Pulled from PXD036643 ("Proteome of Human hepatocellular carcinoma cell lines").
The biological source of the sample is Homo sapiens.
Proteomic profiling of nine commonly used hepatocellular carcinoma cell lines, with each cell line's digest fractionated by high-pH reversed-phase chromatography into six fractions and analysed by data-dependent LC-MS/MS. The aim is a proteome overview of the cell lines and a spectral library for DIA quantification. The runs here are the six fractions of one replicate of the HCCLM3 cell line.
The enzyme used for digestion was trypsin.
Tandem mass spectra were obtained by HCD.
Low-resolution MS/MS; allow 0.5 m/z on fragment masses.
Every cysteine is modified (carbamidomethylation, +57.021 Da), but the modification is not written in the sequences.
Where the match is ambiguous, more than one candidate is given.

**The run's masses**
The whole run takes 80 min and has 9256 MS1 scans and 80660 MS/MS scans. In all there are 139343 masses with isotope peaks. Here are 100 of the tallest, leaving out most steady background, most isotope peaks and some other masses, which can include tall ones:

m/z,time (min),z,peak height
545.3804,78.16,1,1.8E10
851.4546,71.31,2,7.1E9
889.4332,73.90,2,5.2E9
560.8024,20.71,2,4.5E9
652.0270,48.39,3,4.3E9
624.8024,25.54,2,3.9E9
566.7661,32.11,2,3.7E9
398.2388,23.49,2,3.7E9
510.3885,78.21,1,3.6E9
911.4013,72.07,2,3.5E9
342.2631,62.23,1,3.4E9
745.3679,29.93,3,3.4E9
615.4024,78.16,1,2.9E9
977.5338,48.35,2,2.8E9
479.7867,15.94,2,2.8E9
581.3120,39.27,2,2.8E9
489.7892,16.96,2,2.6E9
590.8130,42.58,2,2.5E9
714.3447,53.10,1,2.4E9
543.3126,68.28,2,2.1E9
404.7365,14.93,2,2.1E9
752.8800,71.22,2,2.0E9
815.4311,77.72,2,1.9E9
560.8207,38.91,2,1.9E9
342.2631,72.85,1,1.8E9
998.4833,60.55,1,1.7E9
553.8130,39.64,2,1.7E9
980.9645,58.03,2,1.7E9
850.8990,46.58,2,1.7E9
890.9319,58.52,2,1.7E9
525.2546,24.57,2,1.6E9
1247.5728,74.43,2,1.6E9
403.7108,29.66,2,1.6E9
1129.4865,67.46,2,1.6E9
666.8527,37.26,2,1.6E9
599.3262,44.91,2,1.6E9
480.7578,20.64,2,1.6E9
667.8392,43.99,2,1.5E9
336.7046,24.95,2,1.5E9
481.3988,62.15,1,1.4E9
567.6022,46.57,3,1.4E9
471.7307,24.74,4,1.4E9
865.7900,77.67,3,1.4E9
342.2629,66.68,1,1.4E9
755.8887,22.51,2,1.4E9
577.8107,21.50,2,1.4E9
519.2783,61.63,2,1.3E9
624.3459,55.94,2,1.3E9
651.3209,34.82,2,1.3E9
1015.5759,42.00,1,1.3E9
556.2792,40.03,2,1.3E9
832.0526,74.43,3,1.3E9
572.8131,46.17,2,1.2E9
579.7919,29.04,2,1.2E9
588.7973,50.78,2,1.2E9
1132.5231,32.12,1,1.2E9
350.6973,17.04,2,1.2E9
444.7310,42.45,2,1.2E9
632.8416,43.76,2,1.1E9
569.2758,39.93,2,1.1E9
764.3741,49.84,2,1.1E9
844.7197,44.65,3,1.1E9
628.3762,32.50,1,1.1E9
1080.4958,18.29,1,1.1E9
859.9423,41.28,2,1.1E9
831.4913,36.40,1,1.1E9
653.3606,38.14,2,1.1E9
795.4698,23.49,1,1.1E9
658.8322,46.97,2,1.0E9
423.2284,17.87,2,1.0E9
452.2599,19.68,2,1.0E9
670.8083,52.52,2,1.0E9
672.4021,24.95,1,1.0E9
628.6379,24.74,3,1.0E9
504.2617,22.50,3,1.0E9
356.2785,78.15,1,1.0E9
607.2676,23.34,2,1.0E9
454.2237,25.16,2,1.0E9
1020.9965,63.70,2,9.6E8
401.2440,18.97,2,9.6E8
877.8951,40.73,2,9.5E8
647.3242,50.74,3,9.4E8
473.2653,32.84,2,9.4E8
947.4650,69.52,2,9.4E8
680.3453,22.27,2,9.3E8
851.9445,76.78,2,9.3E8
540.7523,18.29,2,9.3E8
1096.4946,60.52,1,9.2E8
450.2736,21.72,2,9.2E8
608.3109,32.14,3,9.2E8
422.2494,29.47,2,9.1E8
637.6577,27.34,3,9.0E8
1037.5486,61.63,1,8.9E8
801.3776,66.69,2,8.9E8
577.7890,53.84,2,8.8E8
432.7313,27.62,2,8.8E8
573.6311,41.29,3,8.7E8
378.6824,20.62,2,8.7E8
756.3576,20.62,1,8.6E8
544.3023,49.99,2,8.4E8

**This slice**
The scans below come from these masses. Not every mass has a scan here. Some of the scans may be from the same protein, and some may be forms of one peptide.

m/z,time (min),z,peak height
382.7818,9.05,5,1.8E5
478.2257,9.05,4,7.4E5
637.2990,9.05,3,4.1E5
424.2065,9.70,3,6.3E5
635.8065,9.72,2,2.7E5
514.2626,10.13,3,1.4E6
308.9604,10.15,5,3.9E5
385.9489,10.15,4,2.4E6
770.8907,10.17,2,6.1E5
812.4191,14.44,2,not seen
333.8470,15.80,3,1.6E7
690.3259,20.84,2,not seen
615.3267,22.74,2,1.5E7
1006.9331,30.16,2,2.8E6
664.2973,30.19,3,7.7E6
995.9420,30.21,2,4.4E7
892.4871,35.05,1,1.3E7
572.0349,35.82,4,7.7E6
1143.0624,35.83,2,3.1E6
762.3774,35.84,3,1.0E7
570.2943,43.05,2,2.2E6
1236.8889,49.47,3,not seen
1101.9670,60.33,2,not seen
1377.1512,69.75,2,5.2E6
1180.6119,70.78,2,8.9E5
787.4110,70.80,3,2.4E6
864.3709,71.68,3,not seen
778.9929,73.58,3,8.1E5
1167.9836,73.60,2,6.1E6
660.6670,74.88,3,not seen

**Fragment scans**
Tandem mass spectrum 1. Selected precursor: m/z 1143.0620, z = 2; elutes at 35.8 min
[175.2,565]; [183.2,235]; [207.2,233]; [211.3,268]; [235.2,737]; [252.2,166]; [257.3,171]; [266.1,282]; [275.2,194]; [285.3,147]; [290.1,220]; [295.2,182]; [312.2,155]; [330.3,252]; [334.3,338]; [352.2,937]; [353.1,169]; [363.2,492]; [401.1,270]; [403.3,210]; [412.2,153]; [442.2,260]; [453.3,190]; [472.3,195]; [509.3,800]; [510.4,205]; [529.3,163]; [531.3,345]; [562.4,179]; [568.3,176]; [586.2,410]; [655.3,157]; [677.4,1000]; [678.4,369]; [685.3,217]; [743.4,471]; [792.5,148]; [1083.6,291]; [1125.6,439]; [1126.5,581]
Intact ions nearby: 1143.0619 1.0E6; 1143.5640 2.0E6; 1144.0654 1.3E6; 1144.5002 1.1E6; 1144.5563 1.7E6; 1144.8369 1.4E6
Hits:
1) TLHPLLEDGCIEDDPAPHKK [90%]
Source protein: E3 ubiquitin-protein ligase RNF213 (RNF213, Q63HN8)
Explained peaks: 677.4 [y6] | 352.2 [b3] | 509.3 [y4] | 678.4 [y6 M+1] | 334.3 [b3-H2O] | 1083.6 [y19-H2O^2] | 510.4 [y4 M+1] | 275.2 [y2] | 562.4 [b5 or y5-H2O] | 257.3 [y2-H2O] | 353.1 [b3 M+1] | 655.3 [y11^2] | 412.2 [y3] | 792.5 [y7]

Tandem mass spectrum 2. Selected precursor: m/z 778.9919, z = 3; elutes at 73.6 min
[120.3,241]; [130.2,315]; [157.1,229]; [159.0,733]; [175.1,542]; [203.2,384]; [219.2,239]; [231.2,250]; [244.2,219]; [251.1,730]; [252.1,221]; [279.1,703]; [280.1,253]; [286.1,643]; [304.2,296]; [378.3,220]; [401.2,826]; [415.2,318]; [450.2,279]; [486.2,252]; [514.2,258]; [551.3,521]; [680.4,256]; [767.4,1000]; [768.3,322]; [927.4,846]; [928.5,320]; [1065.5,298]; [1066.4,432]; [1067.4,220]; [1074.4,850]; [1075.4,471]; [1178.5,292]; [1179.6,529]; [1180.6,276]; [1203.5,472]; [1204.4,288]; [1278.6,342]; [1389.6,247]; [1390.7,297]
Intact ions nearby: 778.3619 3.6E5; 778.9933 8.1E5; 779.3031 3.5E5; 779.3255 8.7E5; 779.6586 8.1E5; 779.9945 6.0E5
Hits:
1) SDTEPGMDLWEFCSETFQR [99%]
Source protein: E3 ubiquitin-protein ligase RNF213 (RNF213, Q63HN8)
Explained peaks: 767.4 [y6] | 1074.4 [y8] | 927.4 [y7] | 159.0 [imm(W)] | 286.1 [b3-H2O] | 175.1 [y1] | 551.3 [y4] | 1203.5 [y9] | 1075.4 [y8 M+1] | 203.2 [b2] | 768.3 [y6 M+1] | 928.5 [y7 M+1] | 415.2 [b4-H2O] | 1390.7 [b12-H2O] | 304.2 [b3] | 1204.4 [y9 M+1] | 450.2 [y3] | 680.4 [y5] | 1389.6 [y10] | 120.3 [imm(F)] | 157.1 [y1-H2O]

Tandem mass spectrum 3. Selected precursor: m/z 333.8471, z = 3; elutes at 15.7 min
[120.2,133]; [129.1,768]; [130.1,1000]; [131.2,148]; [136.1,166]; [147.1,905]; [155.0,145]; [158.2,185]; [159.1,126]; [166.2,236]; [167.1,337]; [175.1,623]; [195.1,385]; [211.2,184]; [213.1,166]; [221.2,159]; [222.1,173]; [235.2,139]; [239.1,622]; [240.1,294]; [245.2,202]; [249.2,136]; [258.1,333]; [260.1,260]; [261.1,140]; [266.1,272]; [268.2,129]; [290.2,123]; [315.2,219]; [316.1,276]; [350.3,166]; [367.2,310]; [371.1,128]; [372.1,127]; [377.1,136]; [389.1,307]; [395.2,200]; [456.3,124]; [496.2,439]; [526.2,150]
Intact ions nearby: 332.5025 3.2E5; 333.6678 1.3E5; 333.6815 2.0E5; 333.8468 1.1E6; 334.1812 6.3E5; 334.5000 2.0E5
Hits:
1) MQYGLFLK [35%]
2) M(ox)VINHLEK [20%]
Source protein: DNA primase large subunit (PRIM2, P49643), if the peptide is right
Explained peaks, taking the likeliest candidate: 147.1 [y1] | 129.1 [y1-H2O] | 260.1 [y2 or b2] | 395.2 [a3] | 136.1 [imm(Y)] | 120.2 [imm(F)] | 371.1 [y6^2 or b6^2]

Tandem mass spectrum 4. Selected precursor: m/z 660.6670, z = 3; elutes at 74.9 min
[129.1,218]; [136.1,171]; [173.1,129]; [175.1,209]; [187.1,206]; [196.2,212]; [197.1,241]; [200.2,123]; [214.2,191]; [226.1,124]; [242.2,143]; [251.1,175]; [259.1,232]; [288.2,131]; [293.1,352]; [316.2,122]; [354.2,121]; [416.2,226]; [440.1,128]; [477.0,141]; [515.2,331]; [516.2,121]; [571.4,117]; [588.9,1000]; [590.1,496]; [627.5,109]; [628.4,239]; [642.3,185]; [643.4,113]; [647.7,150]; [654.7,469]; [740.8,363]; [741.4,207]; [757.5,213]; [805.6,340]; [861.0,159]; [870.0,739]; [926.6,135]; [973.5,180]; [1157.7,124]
Hits:
1) QLEESVDALSEELVQLR + a sodium ion in place of a proton (+21.982 Da) (site open) [90%]
Source protein: Kinesin-1 heavy chain (KIF5B, P33176)
Explained peaks: 870.0 [y15^2] | 654.7 [precursor-H2O^3] | 740.8 [y13^2] | 805.6 [y14^2] | 515.2 [y4] | 628.4 [y5] | 416.2 [y3] | 757.5 [y6] | 175.1 [y1] | 214.2 [a2] | 973.5 [y8] | 861.0 [y15-H2O^2] | 647.7 [y11^2] | 242.2 [b2] | 926.6 [y16^2] | 288.2 [y2] | 1157.7 [y10] | 516.2 [y4 M+1] | 354.2 [b3-NH3]

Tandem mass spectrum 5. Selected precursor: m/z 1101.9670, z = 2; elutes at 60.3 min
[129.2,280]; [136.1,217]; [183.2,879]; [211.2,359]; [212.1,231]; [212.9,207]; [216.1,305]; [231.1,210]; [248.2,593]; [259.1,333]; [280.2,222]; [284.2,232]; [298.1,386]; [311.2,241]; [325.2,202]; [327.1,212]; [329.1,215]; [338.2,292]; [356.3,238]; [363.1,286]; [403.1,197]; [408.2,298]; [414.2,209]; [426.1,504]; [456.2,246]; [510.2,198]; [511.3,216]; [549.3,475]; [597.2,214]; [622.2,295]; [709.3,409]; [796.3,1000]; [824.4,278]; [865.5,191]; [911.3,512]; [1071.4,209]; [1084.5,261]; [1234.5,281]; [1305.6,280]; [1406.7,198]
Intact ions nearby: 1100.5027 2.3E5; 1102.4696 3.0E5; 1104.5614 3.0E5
Hits:
1) EEPLSQITAYCN(deam)SCWDTK [99%]
Source protein: E3 ubiquitin-protein ligase RNF213 (RNF213, Q63HN8)
Explained peaks: 796.3 [y6] | 248.2 [y2] | 911.3 [y7] | 549.3 [y4] | 709.3 [y5] | 259.1 [b2] | 338.2 [b3-H2O] | 363.1 [y3] | 1234.5 [y9] | 1305.6 [y10] | 129.2 [y1-H2O] | 824.4 [y13^2] | 356.3 [b3] | 136.1 [imm(Y)] | 231.1 [a2] | 1071.4 [y8] | 1406.7 [y11]

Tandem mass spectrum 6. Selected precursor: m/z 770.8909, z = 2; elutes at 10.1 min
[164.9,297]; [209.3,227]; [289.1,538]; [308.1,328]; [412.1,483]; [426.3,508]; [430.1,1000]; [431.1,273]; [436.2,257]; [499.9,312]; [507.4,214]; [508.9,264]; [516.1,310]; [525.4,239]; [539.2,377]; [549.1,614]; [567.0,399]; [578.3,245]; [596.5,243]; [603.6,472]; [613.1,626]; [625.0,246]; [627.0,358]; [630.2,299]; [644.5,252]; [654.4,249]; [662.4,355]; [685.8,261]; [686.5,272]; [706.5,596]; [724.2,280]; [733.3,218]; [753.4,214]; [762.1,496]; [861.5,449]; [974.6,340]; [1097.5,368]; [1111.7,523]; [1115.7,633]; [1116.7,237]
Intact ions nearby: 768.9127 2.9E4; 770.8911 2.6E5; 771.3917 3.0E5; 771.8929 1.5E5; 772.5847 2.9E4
Hits:
1) EYHHLHQAVHAAK [99%]
Source protein: E3 ubiquitin-protein ligase RNF213 (RNF213, Q63HN8)
Explained peaks: 430.1 [b3] | 1115.7 [b9] | 549.1 [b4-H2O] | 706.5 [y12^2] | 289.1 [y3] | 1111.7 [y10] | 426.3 [y4] | 762.1 [precursor-H2O^2] | 412.1 [b3-H2O] | 861.5 [y8] | 567.0 [b4] | 539.2 [a4] | 1097.5 [b9-H2O] | 627.0 [b10^2] | 662.4 [b11^2 or b5-H2O] | 974.6 [y9] | 724.2 [y7] | 431.1 [b3 M+1] | 508.9 [b8^2] | 625.0 [y11^2] | 578.3 [y6-H2O] | 596.5 [y6] | 525.4 [y5] | 1116.7 [b9 M+1] | 507.4 [y5-H2O]

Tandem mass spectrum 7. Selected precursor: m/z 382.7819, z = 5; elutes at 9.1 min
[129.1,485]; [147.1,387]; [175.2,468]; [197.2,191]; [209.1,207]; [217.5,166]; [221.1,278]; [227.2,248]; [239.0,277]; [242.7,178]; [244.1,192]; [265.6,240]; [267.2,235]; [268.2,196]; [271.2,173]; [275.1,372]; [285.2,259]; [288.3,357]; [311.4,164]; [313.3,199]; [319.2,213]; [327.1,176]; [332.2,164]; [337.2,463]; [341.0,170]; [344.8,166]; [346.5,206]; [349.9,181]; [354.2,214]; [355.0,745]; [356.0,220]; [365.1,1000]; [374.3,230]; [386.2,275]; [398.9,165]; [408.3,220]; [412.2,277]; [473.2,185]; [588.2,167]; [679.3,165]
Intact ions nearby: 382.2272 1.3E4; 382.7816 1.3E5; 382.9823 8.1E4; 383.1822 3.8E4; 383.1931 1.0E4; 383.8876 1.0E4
Hits:
1) SSSRPCSPVHHHEGHAK [90%]
Source protein: Ubiquitin carboxyl-terminal hydrolase 20 (USP20, Q9Y2K6)
Explained peaks: 355.0 [y3] | 129.1 [y1-H2O] | 175.2 [b2] | 337.2 [y3-H2O] | 147.1 [y1] | 412.2 [y4] | 408.3 [y7^2] | 356.0 [y3 M+1] | 244.1 [b3-H2O] | 271.2 [y5^2]

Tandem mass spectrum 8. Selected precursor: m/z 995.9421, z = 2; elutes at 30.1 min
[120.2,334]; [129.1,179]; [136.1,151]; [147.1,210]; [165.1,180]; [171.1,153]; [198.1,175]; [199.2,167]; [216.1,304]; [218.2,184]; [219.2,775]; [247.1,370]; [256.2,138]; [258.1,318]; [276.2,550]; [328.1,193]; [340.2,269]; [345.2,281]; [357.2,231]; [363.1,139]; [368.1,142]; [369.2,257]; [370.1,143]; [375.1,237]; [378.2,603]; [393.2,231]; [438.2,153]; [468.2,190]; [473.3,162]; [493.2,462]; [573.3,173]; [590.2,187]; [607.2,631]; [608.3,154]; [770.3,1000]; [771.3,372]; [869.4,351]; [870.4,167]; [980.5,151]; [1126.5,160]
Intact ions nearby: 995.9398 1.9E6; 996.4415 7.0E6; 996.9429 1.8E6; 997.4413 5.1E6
Hits:
1) VFQSSTSQEQVYNDCAK [99%]
Source protein: Kinesin-1 heavy chain (KIF5B, P33176)
Explained peaks: 770.3 [y6] | 219.2 [a2] | 607.2 [y5] | 378.2 [y3] | 493.2 [y4] | 771.3 [y6 M+1] | 247.1 [b2] | 869.4 [y7] | 120.2 [imm(F)] | 375.1 [b3] | 357.2 [b3-H2O] | 147.1 [y1] | 590.2 [y5-NH3] | 218.2 [y2] | 129.1 [y1-H2O] | 870.4 [y7 M+1] | 1126.5 [y9] | 608.3 [y5 M+1] | 136.1 [imm(Y)] | 980.5 [y8-NH3]

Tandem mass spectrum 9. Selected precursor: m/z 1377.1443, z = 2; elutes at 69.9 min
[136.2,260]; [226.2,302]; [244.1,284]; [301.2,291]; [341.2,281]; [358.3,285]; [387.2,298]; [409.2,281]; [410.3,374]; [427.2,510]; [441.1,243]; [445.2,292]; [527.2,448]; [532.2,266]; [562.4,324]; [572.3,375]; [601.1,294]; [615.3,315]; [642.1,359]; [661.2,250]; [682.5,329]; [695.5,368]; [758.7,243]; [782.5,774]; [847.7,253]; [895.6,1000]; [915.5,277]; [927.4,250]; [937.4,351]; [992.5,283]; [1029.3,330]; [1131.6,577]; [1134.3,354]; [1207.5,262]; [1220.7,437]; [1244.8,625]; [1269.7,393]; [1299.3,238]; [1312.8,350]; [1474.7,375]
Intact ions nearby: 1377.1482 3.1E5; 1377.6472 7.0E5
Hits:
1) ENNSYSVDAAEVTELHVISYEVER [90%]
Source protein: E3 ubiquitin-protein ligase RNF213 (RNF213, Q63HN8)
Explained peaks: 895.6 [y7] | 782.5 [y6] | 1244.8 [y10] | 1131.6 [y9] | 427.2 [b4-H2O] | 1474.7 [y12] | 695.5 [y5] | 1312.8 [y23^2] | 226.2 [b2-H2O] | 445.2 [b4] | 358.3 [b3] | 244.1 [b2] | 341.2 [b3-NH3] | 532.2 [y4] | 136.2 [imm(Y)]

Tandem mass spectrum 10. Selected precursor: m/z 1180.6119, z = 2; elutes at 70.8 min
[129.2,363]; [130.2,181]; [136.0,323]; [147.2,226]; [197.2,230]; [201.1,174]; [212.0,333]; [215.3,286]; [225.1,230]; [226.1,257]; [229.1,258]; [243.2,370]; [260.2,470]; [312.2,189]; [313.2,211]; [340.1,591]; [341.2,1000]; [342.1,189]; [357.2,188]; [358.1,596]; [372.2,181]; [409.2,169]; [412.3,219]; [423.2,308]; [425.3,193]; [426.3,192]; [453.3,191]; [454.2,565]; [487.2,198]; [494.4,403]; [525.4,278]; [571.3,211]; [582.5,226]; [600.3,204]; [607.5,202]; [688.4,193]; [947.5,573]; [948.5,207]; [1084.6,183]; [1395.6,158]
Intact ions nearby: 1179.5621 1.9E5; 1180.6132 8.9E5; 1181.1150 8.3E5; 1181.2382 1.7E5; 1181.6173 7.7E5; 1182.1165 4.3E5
Hits:
1) ELDLEENKLESLPNEIAYLK [99%]
Source protein: Leucine-rich repeat protein SHOC-2 (SHOC2, Q9UQ13)
Explained peaks: 358.1 [b3] | 340.1 [b3-H2O] | 947.5 [y8] | 260.2 [y2] | 494.4 [y4] | 243.2 [b2] | 129.2 [y1-H2O] | 136.0 [imm(Y)] | 423.2 [y3] | 226.1 [b2-NH3] | 225.1 [b2-H2O] | 147.2 [y1] | 948.5 [y8 M+1] | 600.3 [b5] | 607.5 [y5 or b10^2] | 453.3 [b4-H2O] | 1084.6 [b9] | 1395.6 [b12-H2O]

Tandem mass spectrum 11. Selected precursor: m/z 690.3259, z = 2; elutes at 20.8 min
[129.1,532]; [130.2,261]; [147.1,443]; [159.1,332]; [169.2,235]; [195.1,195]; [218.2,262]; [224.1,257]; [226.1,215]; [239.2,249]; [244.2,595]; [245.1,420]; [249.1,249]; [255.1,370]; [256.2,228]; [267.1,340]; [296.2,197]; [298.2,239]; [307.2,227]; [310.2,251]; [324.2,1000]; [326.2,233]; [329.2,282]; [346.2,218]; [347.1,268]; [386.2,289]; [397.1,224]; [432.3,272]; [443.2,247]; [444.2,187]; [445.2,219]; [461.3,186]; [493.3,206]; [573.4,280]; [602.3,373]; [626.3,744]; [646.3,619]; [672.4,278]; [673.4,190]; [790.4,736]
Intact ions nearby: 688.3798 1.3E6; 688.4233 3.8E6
Hits:
1) WHHEPAEFQAK [99%]
Source protein: Beta-hexosaminidase subunit beta (HEXB, P07686)
Explained peaks: 324.2 [b2] | 790.4 [y7] | 129.1 [y1-H2O] | 147.1 [y1] | 329.2 [y3-NH3] | 347.1 [y6^2] | 218.2 [y2] | 443.2 [b3-H2O] | 346.2 [y3] | 493.3 [y4] | 296.2 [a2] | 461.3 [b3]

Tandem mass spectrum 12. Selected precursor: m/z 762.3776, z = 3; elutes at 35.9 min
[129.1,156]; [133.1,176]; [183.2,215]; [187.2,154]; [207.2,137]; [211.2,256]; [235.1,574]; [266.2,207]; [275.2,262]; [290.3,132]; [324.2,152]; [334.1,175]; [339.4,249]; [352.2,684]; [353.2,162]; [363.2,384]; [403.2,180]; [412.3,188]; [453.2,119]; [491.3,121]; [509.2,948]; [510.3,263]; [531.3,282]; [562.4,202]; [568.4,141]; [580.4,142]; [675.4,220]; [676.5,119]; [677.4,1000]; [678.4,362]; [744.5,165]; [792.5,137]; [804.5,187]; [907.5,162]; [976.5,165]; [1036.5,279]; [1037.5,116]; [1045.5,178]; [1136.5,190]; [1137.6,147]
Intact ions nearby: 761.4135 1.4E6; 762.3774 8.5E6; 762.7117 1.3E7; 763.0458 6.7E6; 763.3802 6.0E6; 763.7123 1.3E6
The same neutral mass as scan 1, in a different charge state and at about the same time. Shared peaks include scan 1's b3, y2, y3, y4, y6 and y7.
Hits:
1) TLHPLLEDGCIEDDPAPHKK [99%]
Source protein: E3 ubiquitin-protein ligase RNF213 (RNF213, Q63HN8)
Explained peaks: 677.4 [y6] | 509.2 [y4] | 352.2 [b3] | 678.4 [y6 M+1] | 1036.5 [y9] | 510.3 [y4 M+1] | 275.2 [y2] | 339.4 [y6^2] | 675.4 [b6] | 562.4 [b5] | 1136.5 [b10] | 412.3 [y3] | 804.5 [b7] | 403.2 [b7^2] | 334.1 [b3-H2O] | 976.5 [b9] | 353.2 [b3 M+1] | 907.5 [y8] | 129.1 [y1-H2O] | 187.2 [a2] | 324.2 [a3] | 1137.6 [b10 M+1] | 580.4 [y5] | 792.5 [y7] | 491.3 [y4-H2O] | 676.5 [b6 M+1] | 1037.5 [y9 M+1]

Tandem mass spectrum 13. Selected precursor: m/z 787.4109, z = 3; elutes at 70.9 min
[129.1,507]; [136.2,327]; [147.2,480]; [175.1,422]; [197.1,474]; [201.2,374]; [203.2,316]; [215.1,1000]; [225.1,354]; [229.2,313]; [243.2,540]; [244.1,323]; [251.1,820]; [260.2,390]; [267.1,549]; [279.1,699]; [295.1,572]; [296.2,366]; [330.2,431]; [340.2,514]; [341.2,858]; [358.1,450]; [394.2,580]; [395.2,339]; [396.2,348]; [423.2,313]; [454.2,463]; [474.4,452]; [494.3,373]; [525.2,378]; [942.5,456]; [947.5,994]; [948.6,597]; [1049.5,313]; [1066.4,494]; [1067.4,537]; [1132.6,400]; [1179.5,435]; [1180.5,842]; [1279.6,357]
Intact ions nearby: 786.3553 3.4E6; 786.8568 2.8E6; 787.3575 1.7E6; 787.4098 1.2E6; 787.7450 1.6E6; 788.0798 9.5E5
The same neutral mass as scan 10, in a different charge state and at about the same time. Recurring here: that scan's b2, b3, y1, y2, y3, y4 and y8.
Hits:
1) ELDLEENKLESLPNEIAYLK [90%]
Source protein: Leucine-rich repeat protein SHOC-2 (SHOC2, Q9UQ13)
Explained peaks: 215.1 [a2] | 947.5 [y8] | 948.6 [y8 M+1] | 243.2 [b2] | 129.1 [y1-H2O] | 147.2 [y1] | 474.4 [y8^2] | 358.1 [b3] | 330.2 [a3] | 260.2 [y2] | 494.3 [y4] | 136.2 [imm(Y)] | 423.2 [y3]

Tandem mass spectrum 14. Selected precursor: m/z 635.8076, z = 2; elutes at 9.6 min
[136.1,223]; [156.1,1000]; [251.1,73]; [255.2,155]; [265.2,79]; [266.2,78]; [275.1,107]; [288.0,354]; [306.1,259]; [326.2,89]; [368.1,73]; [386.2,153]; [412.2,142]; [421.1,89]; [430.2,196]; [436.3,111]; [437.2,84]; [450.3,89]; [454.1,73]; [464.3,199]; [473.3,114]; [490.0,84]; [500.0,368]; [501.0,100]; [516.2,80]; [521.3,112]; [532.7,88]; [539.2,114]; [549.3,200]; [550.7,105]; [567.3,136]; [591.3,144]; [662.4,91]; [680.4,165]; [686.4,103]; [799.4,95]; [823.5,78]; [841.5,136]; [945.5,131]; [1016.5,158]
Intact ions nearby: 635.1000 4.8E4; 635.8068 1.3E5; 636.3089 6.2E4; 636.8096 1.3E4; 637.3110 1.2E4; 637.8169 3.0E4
Against scan 6, this peptide measures about 270.17 Da lighter. Recurring here: that scan's b3 and b4. Shifted by that mass: scan 6's y4 to 156.1 (y1 here), y5 to 255.2 (y2 here), y6 to 326.2 (y3 here), y7 to 454.1 (y4 here), y8 to 591.3 (y5 here).
Hits:
1) EYHHLHQAVH [99%]
Source protein: E3 ubiquitin-protein ligase RNF213 (RNF213, Q63HN8)
Explained peaks: 156.1 [y1] | 500.0 [b8-H2O^2] | 136.1 [imm(Y)] | 549.3 [b4-H2O] | 430.2 [b3] | 680.4 [b5] | 1016.5 [b8] | 255.2 [y2] | 591.3 [y5] | 412.2 [b3-H2O] | 567.3 [b4] | 841.5 [y7] | 945.5 [b7] | 473.3 [b7^2] | 539.2 [a4] | 436.3 [y4-H2O] | 275.1 [b2-H2O] | 686.4 [y6-H2O] | 799.4 [b6-H2O] | 662.4 [b5-H2O] | 326.2 [y3] | 490.0 [y8^2] | 265.2 [a2] | 823.5 [y7-H2O] | 454.1 [y4]

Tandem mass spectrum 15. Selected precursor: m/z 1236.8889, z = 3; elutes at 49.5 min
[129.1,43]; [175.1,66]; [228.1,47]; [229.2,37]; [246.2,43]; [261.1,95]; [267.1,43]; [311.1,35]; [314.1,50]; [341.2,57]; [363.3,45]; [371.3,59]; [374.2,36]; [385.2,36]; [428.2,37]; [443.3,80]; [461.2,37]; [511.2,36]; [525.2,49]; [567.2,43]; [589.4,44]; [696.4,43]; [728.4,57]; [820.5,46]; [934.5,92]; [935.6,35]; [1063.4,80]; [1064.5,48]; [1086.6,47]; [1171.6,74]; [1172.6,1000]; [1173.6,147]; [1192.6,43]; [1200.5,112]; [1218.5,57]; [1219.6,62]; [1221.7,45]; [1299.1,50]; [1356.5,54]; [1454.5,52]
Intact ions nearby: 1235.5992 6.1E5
Hits:
1) MELSLNIPVN(deam)HGPQEESCGSSQLHENSGSPETSR [40%]
2) MELSLNIPVNHGPQEESCGSSQLHENSGSPETSR with an M+1 precursor [35%]
3) MELSLN(deam)IPVNHGPQEESCGSSQLHENSGSPETSR [5%]
Source protein: Receptor-interacting serine/threonine-protein kinase 2 (RIPK2, O43353), if the peptide is right
Explained peaks, taking the likeliest candidate: 1200.5 [y11] | 261.1 [b2] | 934.5 [y9] | 443.3 [b4-H2O] | 1063.4 [y10] | 175.1 [y1] | 1356.5 [y25^2] | 1454.5 [y27^2] | 1299.1 [y24^2] | 1064.5 [y10 M+1] | 820.5 [y8] | 363.3 [y3] | 589.4 [y5] | 461.2 [b4] | 374.2 [b3] | 935.6 [y9 M+1]

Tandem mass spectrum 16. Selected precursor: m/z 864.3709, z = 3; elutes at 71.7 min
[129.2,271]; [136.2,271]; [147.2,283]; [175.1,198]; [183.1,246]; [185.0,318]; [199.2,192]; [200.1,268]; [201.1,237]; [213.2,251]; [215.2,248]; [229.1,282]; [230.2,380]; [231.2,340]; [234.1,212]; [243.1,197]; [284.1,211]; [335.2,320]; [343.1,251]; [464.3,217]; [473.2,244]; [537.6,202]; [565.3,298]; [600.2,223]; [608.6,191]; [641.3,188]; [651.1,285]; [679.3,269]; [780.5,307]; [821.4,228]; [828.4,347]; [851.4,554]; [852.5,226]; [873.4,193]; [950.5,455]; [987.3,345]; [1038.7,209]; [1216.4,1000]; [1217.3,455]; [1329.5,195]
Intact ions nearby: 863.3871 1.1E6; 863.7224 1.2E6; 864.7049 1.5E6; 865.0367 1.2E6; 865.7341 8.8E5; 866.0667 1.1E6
Hits:
1) NDDDSSEAMNDILAQVATNTETSK with a sodium ion in place of a proton (+21.982 Da) (unlocalised) [90%]
Source protein: AP-1 complex subunit gamma-1 (AP1G1, O43747)
Explained peaks: 1216.4 [b11] | 851.4 [y8] | 950.5 [y9] | 1217.3 [b11 M+1] | 230.2 [b2] | 987.3 [b9] | 335.2 [y3] | 780.5 [y7] | 565.3 [y5] | 147.2 [y1] | 129.2 [y1-H2O] | 679.3 [y6] | 821.4 [b15^2] | 852.5 [y8 M+1] | 464.3 [y4] | 234.1 [y2] | 1329.5 [b12]

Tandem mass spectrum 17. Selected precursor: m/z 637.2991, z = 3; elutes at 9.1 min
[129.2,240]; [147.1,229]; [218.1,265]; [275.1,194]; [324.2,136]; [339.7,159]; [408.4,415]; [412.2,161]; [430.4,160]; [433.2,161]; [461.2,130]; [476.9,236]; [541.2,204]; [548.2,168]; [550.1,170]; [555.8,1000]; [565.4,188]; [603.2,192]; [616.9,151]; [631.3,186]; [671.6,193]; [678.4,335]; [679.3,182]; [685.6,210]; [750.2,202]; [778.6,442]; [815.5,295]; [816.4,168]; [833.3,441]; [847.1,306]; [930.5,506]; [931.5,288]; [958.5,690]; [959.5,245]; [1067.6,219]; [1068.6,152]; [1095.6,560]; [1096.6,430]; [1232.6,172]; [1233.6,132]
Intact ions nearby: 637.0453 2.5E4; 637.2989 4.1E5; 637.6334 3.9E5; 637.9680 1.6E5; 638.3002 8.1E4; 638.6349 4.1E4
Hits:
1) SSSRPCSPVHHHEGHAK [99%]
Source protein: Ubiquitin carboxyl-terminal hydrolase 20 (USP20, Q9Y2K6)
Explained peaks: 958.5 [b9] | 1095.6 [b10] | 778.6 [b14^2] | 1096.6 [b10 M+1] | 408.4 [y7^2] | 678.4 [y6] | 847.1 [b15^2] | 815.5 [y7] | 218.1 [y2] | 959.5 [b9 M+1] | 129.2 [y1-H2O] | 476.9 [y8^2] | 147.1 [y1 or a2] | 685.6 [b12^2] | 541.2 [y5] | 750.2 [b13^2] | 631.3 [precursor-H2O^3] | 679.3 [y6 M+1] | 1232.6 [b11] | 816.4 [y7 M+1] | 548.2 [b10^2] | 412.2 [y4] | 430.4 [b8^2] | 339.7 [y6^2] | 616.9 [b11^2] | 1233.6 [b11 M+1]

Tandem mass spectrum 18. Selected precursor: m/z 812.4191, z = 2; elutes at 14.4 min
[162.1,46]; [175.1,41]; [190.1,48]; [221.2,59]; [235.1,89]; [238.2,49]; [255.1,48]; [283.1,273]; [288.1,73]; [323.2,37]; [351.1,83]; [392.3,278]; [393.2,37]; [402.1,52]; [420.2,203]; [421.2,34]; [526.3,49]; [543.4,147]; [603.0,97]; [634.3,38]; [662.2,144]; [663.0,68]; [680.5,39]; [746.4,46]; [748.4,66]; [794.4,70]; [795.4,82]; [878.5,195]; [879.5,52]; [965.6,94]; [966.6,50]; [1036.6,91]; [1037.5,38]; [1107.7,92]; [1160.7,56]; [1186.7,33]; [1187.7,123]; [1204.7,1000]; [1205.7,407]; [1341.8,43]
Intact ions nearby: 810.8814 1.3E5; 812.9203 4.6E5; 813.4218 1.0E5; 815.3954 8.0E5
Hits:
1) PGQHPAASPTHPSAIR [99%]
Source protein: Kinesin-1 heavy chain (KIF5B, P33176)
Explained peaks: 1204.7 [y12] | 1205.7 [y12 M+1] | 392.3 [a4] | 283.1 [b3] | 420.2 [b4] | 878.5 [y8] | 543.4 [y5] | 1187.7 [y12-NH3] | 603.0 [y12^2] | 965.6 [y9] | 1107.7 [y11] | 1036.6 [y10] | 288.1 [y2] | 1160.7 [b12-H2O] | 879.5 [y8 M+1] | 966.6 [y9 M+1] | 526.3 [y5-NH3] | 255.1 [a3] | 746.4 [b8] | 1341.8 [y13] | 175.1 [y1] | 680.5 [y6] | 1037.5 [y10 M+1] | 421.2 [b4 M+1] | 1186.7 [y12-H2O]

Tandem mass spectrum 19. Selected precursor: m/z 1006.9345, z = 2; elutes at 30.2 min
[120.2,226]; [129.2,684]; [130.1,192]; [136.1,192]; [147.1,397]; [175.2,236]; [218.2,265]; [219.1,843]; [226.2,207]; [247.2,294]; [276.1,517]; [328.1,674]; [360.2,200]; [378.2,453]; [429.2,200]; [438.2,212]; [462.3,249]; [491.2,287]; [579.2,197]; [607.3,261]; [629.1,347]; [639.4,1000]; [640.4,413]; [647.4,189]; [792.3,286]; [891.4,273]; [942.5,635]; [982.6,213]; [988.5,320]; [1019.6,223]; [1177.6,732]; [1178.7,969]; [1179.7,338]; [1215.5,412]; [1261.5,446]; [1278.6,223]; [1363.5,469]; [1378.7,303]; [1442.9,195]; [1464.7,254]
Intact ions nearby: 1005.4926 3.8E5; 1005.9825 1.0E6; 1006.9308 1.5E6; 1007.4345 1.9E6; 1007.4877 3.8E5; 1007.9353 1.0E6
Hits: no reliable match

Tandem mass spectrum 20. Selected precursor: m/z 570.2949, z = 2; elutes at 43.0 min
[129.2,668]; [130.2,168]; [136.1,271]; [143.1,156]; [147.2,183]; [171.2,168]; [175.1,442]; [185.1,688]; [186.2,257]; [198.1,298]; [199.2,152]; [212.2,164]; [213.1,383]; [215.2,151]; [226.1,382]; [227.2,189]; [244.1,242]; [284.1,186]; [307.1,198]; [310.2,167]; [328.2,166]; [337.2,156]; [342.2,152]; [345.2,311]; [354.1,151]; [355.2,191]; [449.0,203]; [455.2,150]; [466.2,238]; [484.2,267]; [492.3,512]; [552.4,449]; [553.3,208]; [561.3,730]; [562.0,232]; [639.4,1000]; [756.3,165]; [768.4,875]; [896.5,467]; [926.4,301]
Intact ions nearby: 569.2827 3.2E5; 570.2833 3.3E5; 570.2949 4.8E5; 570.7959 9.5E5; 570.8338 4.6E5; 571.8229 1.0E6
Hits:
1) QDKEFFGLR [99%]
Source protein: E3 ubiquitin-protein ligase RNF213 (RNF213, Q63HN8)
Explained peaks: 639.4 [y5] | 768.4 [y6] | 561.3 [precursor-H2O^2] | 492.3 [y4] | 896.5 [y7] | 175.1 [y1] | 226.1 [b2-H2O] | 345.2 [y3] | 484.2 [b4-NH3] | 244.1 [b2] | 449.0 [y7^2] | 355.2 [b3-NH3] | 328.2 [y3-NH3] | 354.1 [b3-H2O]

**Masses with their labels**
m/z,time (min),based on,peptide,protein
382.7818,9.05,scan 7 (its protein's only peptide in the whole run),SSSRPCSPVHHHEGHAK,USP20 (rests on one peptide)
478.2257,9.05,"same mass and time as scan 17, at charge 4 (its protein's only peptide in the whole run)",SSSRPCSPVHHHEGHAK,USP20 (rests on one peptide)
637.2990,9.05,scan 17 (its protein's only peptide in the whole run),SSSRPCSPVHHHEGHAK,USP20 (rests on one peptide)
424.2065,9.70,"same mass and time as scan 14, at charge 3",EYHHLHQAVH,RNF213
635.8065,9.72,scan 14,EYHHLHQAVH,RNF213
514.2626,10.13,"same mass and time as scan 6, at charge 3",EYHHLHQAVHAAK,RNF213
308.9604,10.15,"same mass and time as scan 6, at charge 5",EYHHLHQAVHAAK,RNF213
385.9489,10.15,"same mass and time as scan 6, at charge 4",EYHHLHQAVHAAK,RNF213
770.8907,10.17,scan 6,EYHHLHQAVHAAK,RNF213
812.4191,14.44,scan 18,PGQHPAASPTHPSAIR,KIF5B
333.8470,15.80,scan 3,MQYGLFLK (only a guess),"PRIM2, if the peptide is right"
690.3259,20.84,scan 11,WHHEPAEFQAK,HEXB
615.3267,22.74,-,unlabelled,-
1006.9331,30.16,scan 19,unlabelled,-
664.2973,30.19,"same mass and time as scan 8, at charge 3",VFQSSTSQEQVYNDCAK,KIF5B
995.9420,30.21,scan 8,VFQSSTSQEQVYNDCAK,KIF5B
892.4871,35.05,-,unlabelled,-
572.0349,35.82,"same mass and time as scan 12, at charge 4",TLHPLLEDGCIEDDPAPHKK,RNF213
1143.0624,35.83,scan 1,TLHPLLEDGCIEDDPAPHKK,RNF213
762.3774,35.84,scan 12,TLHPLLEDGCIEDDPAPHKK,RNF213
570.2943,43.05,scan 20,QDKEFFGLR,RNF213
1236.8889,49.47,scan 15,MELSLNIPVN(deam)HGPQEESCGSSQLHENSGSPETSR (only a guess),"RIPK2, if the peptide is right"
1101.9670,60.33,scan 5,EEPLSQITAYCN(deam)SCWDTK,RNF213
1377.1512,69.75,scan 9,ENNSYSVDAAEVTELHVISYEVER,RNF213
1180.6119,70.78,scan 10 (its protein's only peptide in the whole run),ELDLEENKLESLPNEIAYLK,SHOC2 (rests on one peptide)
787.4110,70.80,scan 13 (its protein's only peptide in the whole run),ELDLEENKLESLPNEIAYLK,SHOC2 (rests on one peptide)
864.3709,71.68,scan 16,"NDDDSSEAMNDILAQVATNTETSK and a sodium ion in place of a proton (+21.982 Da), position not fixed by the fragments",AP1G1
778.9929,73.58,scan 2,SDTEPGMDLWEFCSETFQR,RNF213
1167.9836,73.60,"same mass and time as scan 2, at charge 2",SDTEPGMDLWEFCSETFQR,RNF213
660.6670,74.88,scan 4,"QLEESVDALSEELVQLR and a sodium ion in place of a proton (+21.982 Da), position not fixed by the fragments",KIF5B

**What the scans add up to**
- Scans 1, 2, 5, 6, 9, 12, 14 and 20: 7 peptides of E3 ubiquitin-protein ligase RNF213 (RNF213, Q63HN8). These scans cover residues 968-985, 1345-1357, 2148-2166, 2859-2878, 2946-2954 and 4904-4927 of its 5207 residues.
- Scans 4, 8 and 18: 3 peptides of Kinesin-1 heavy chain (KIF5B, P33176). These scans cover residues 51-67, 659-675 and 926-941 of its 963 residues.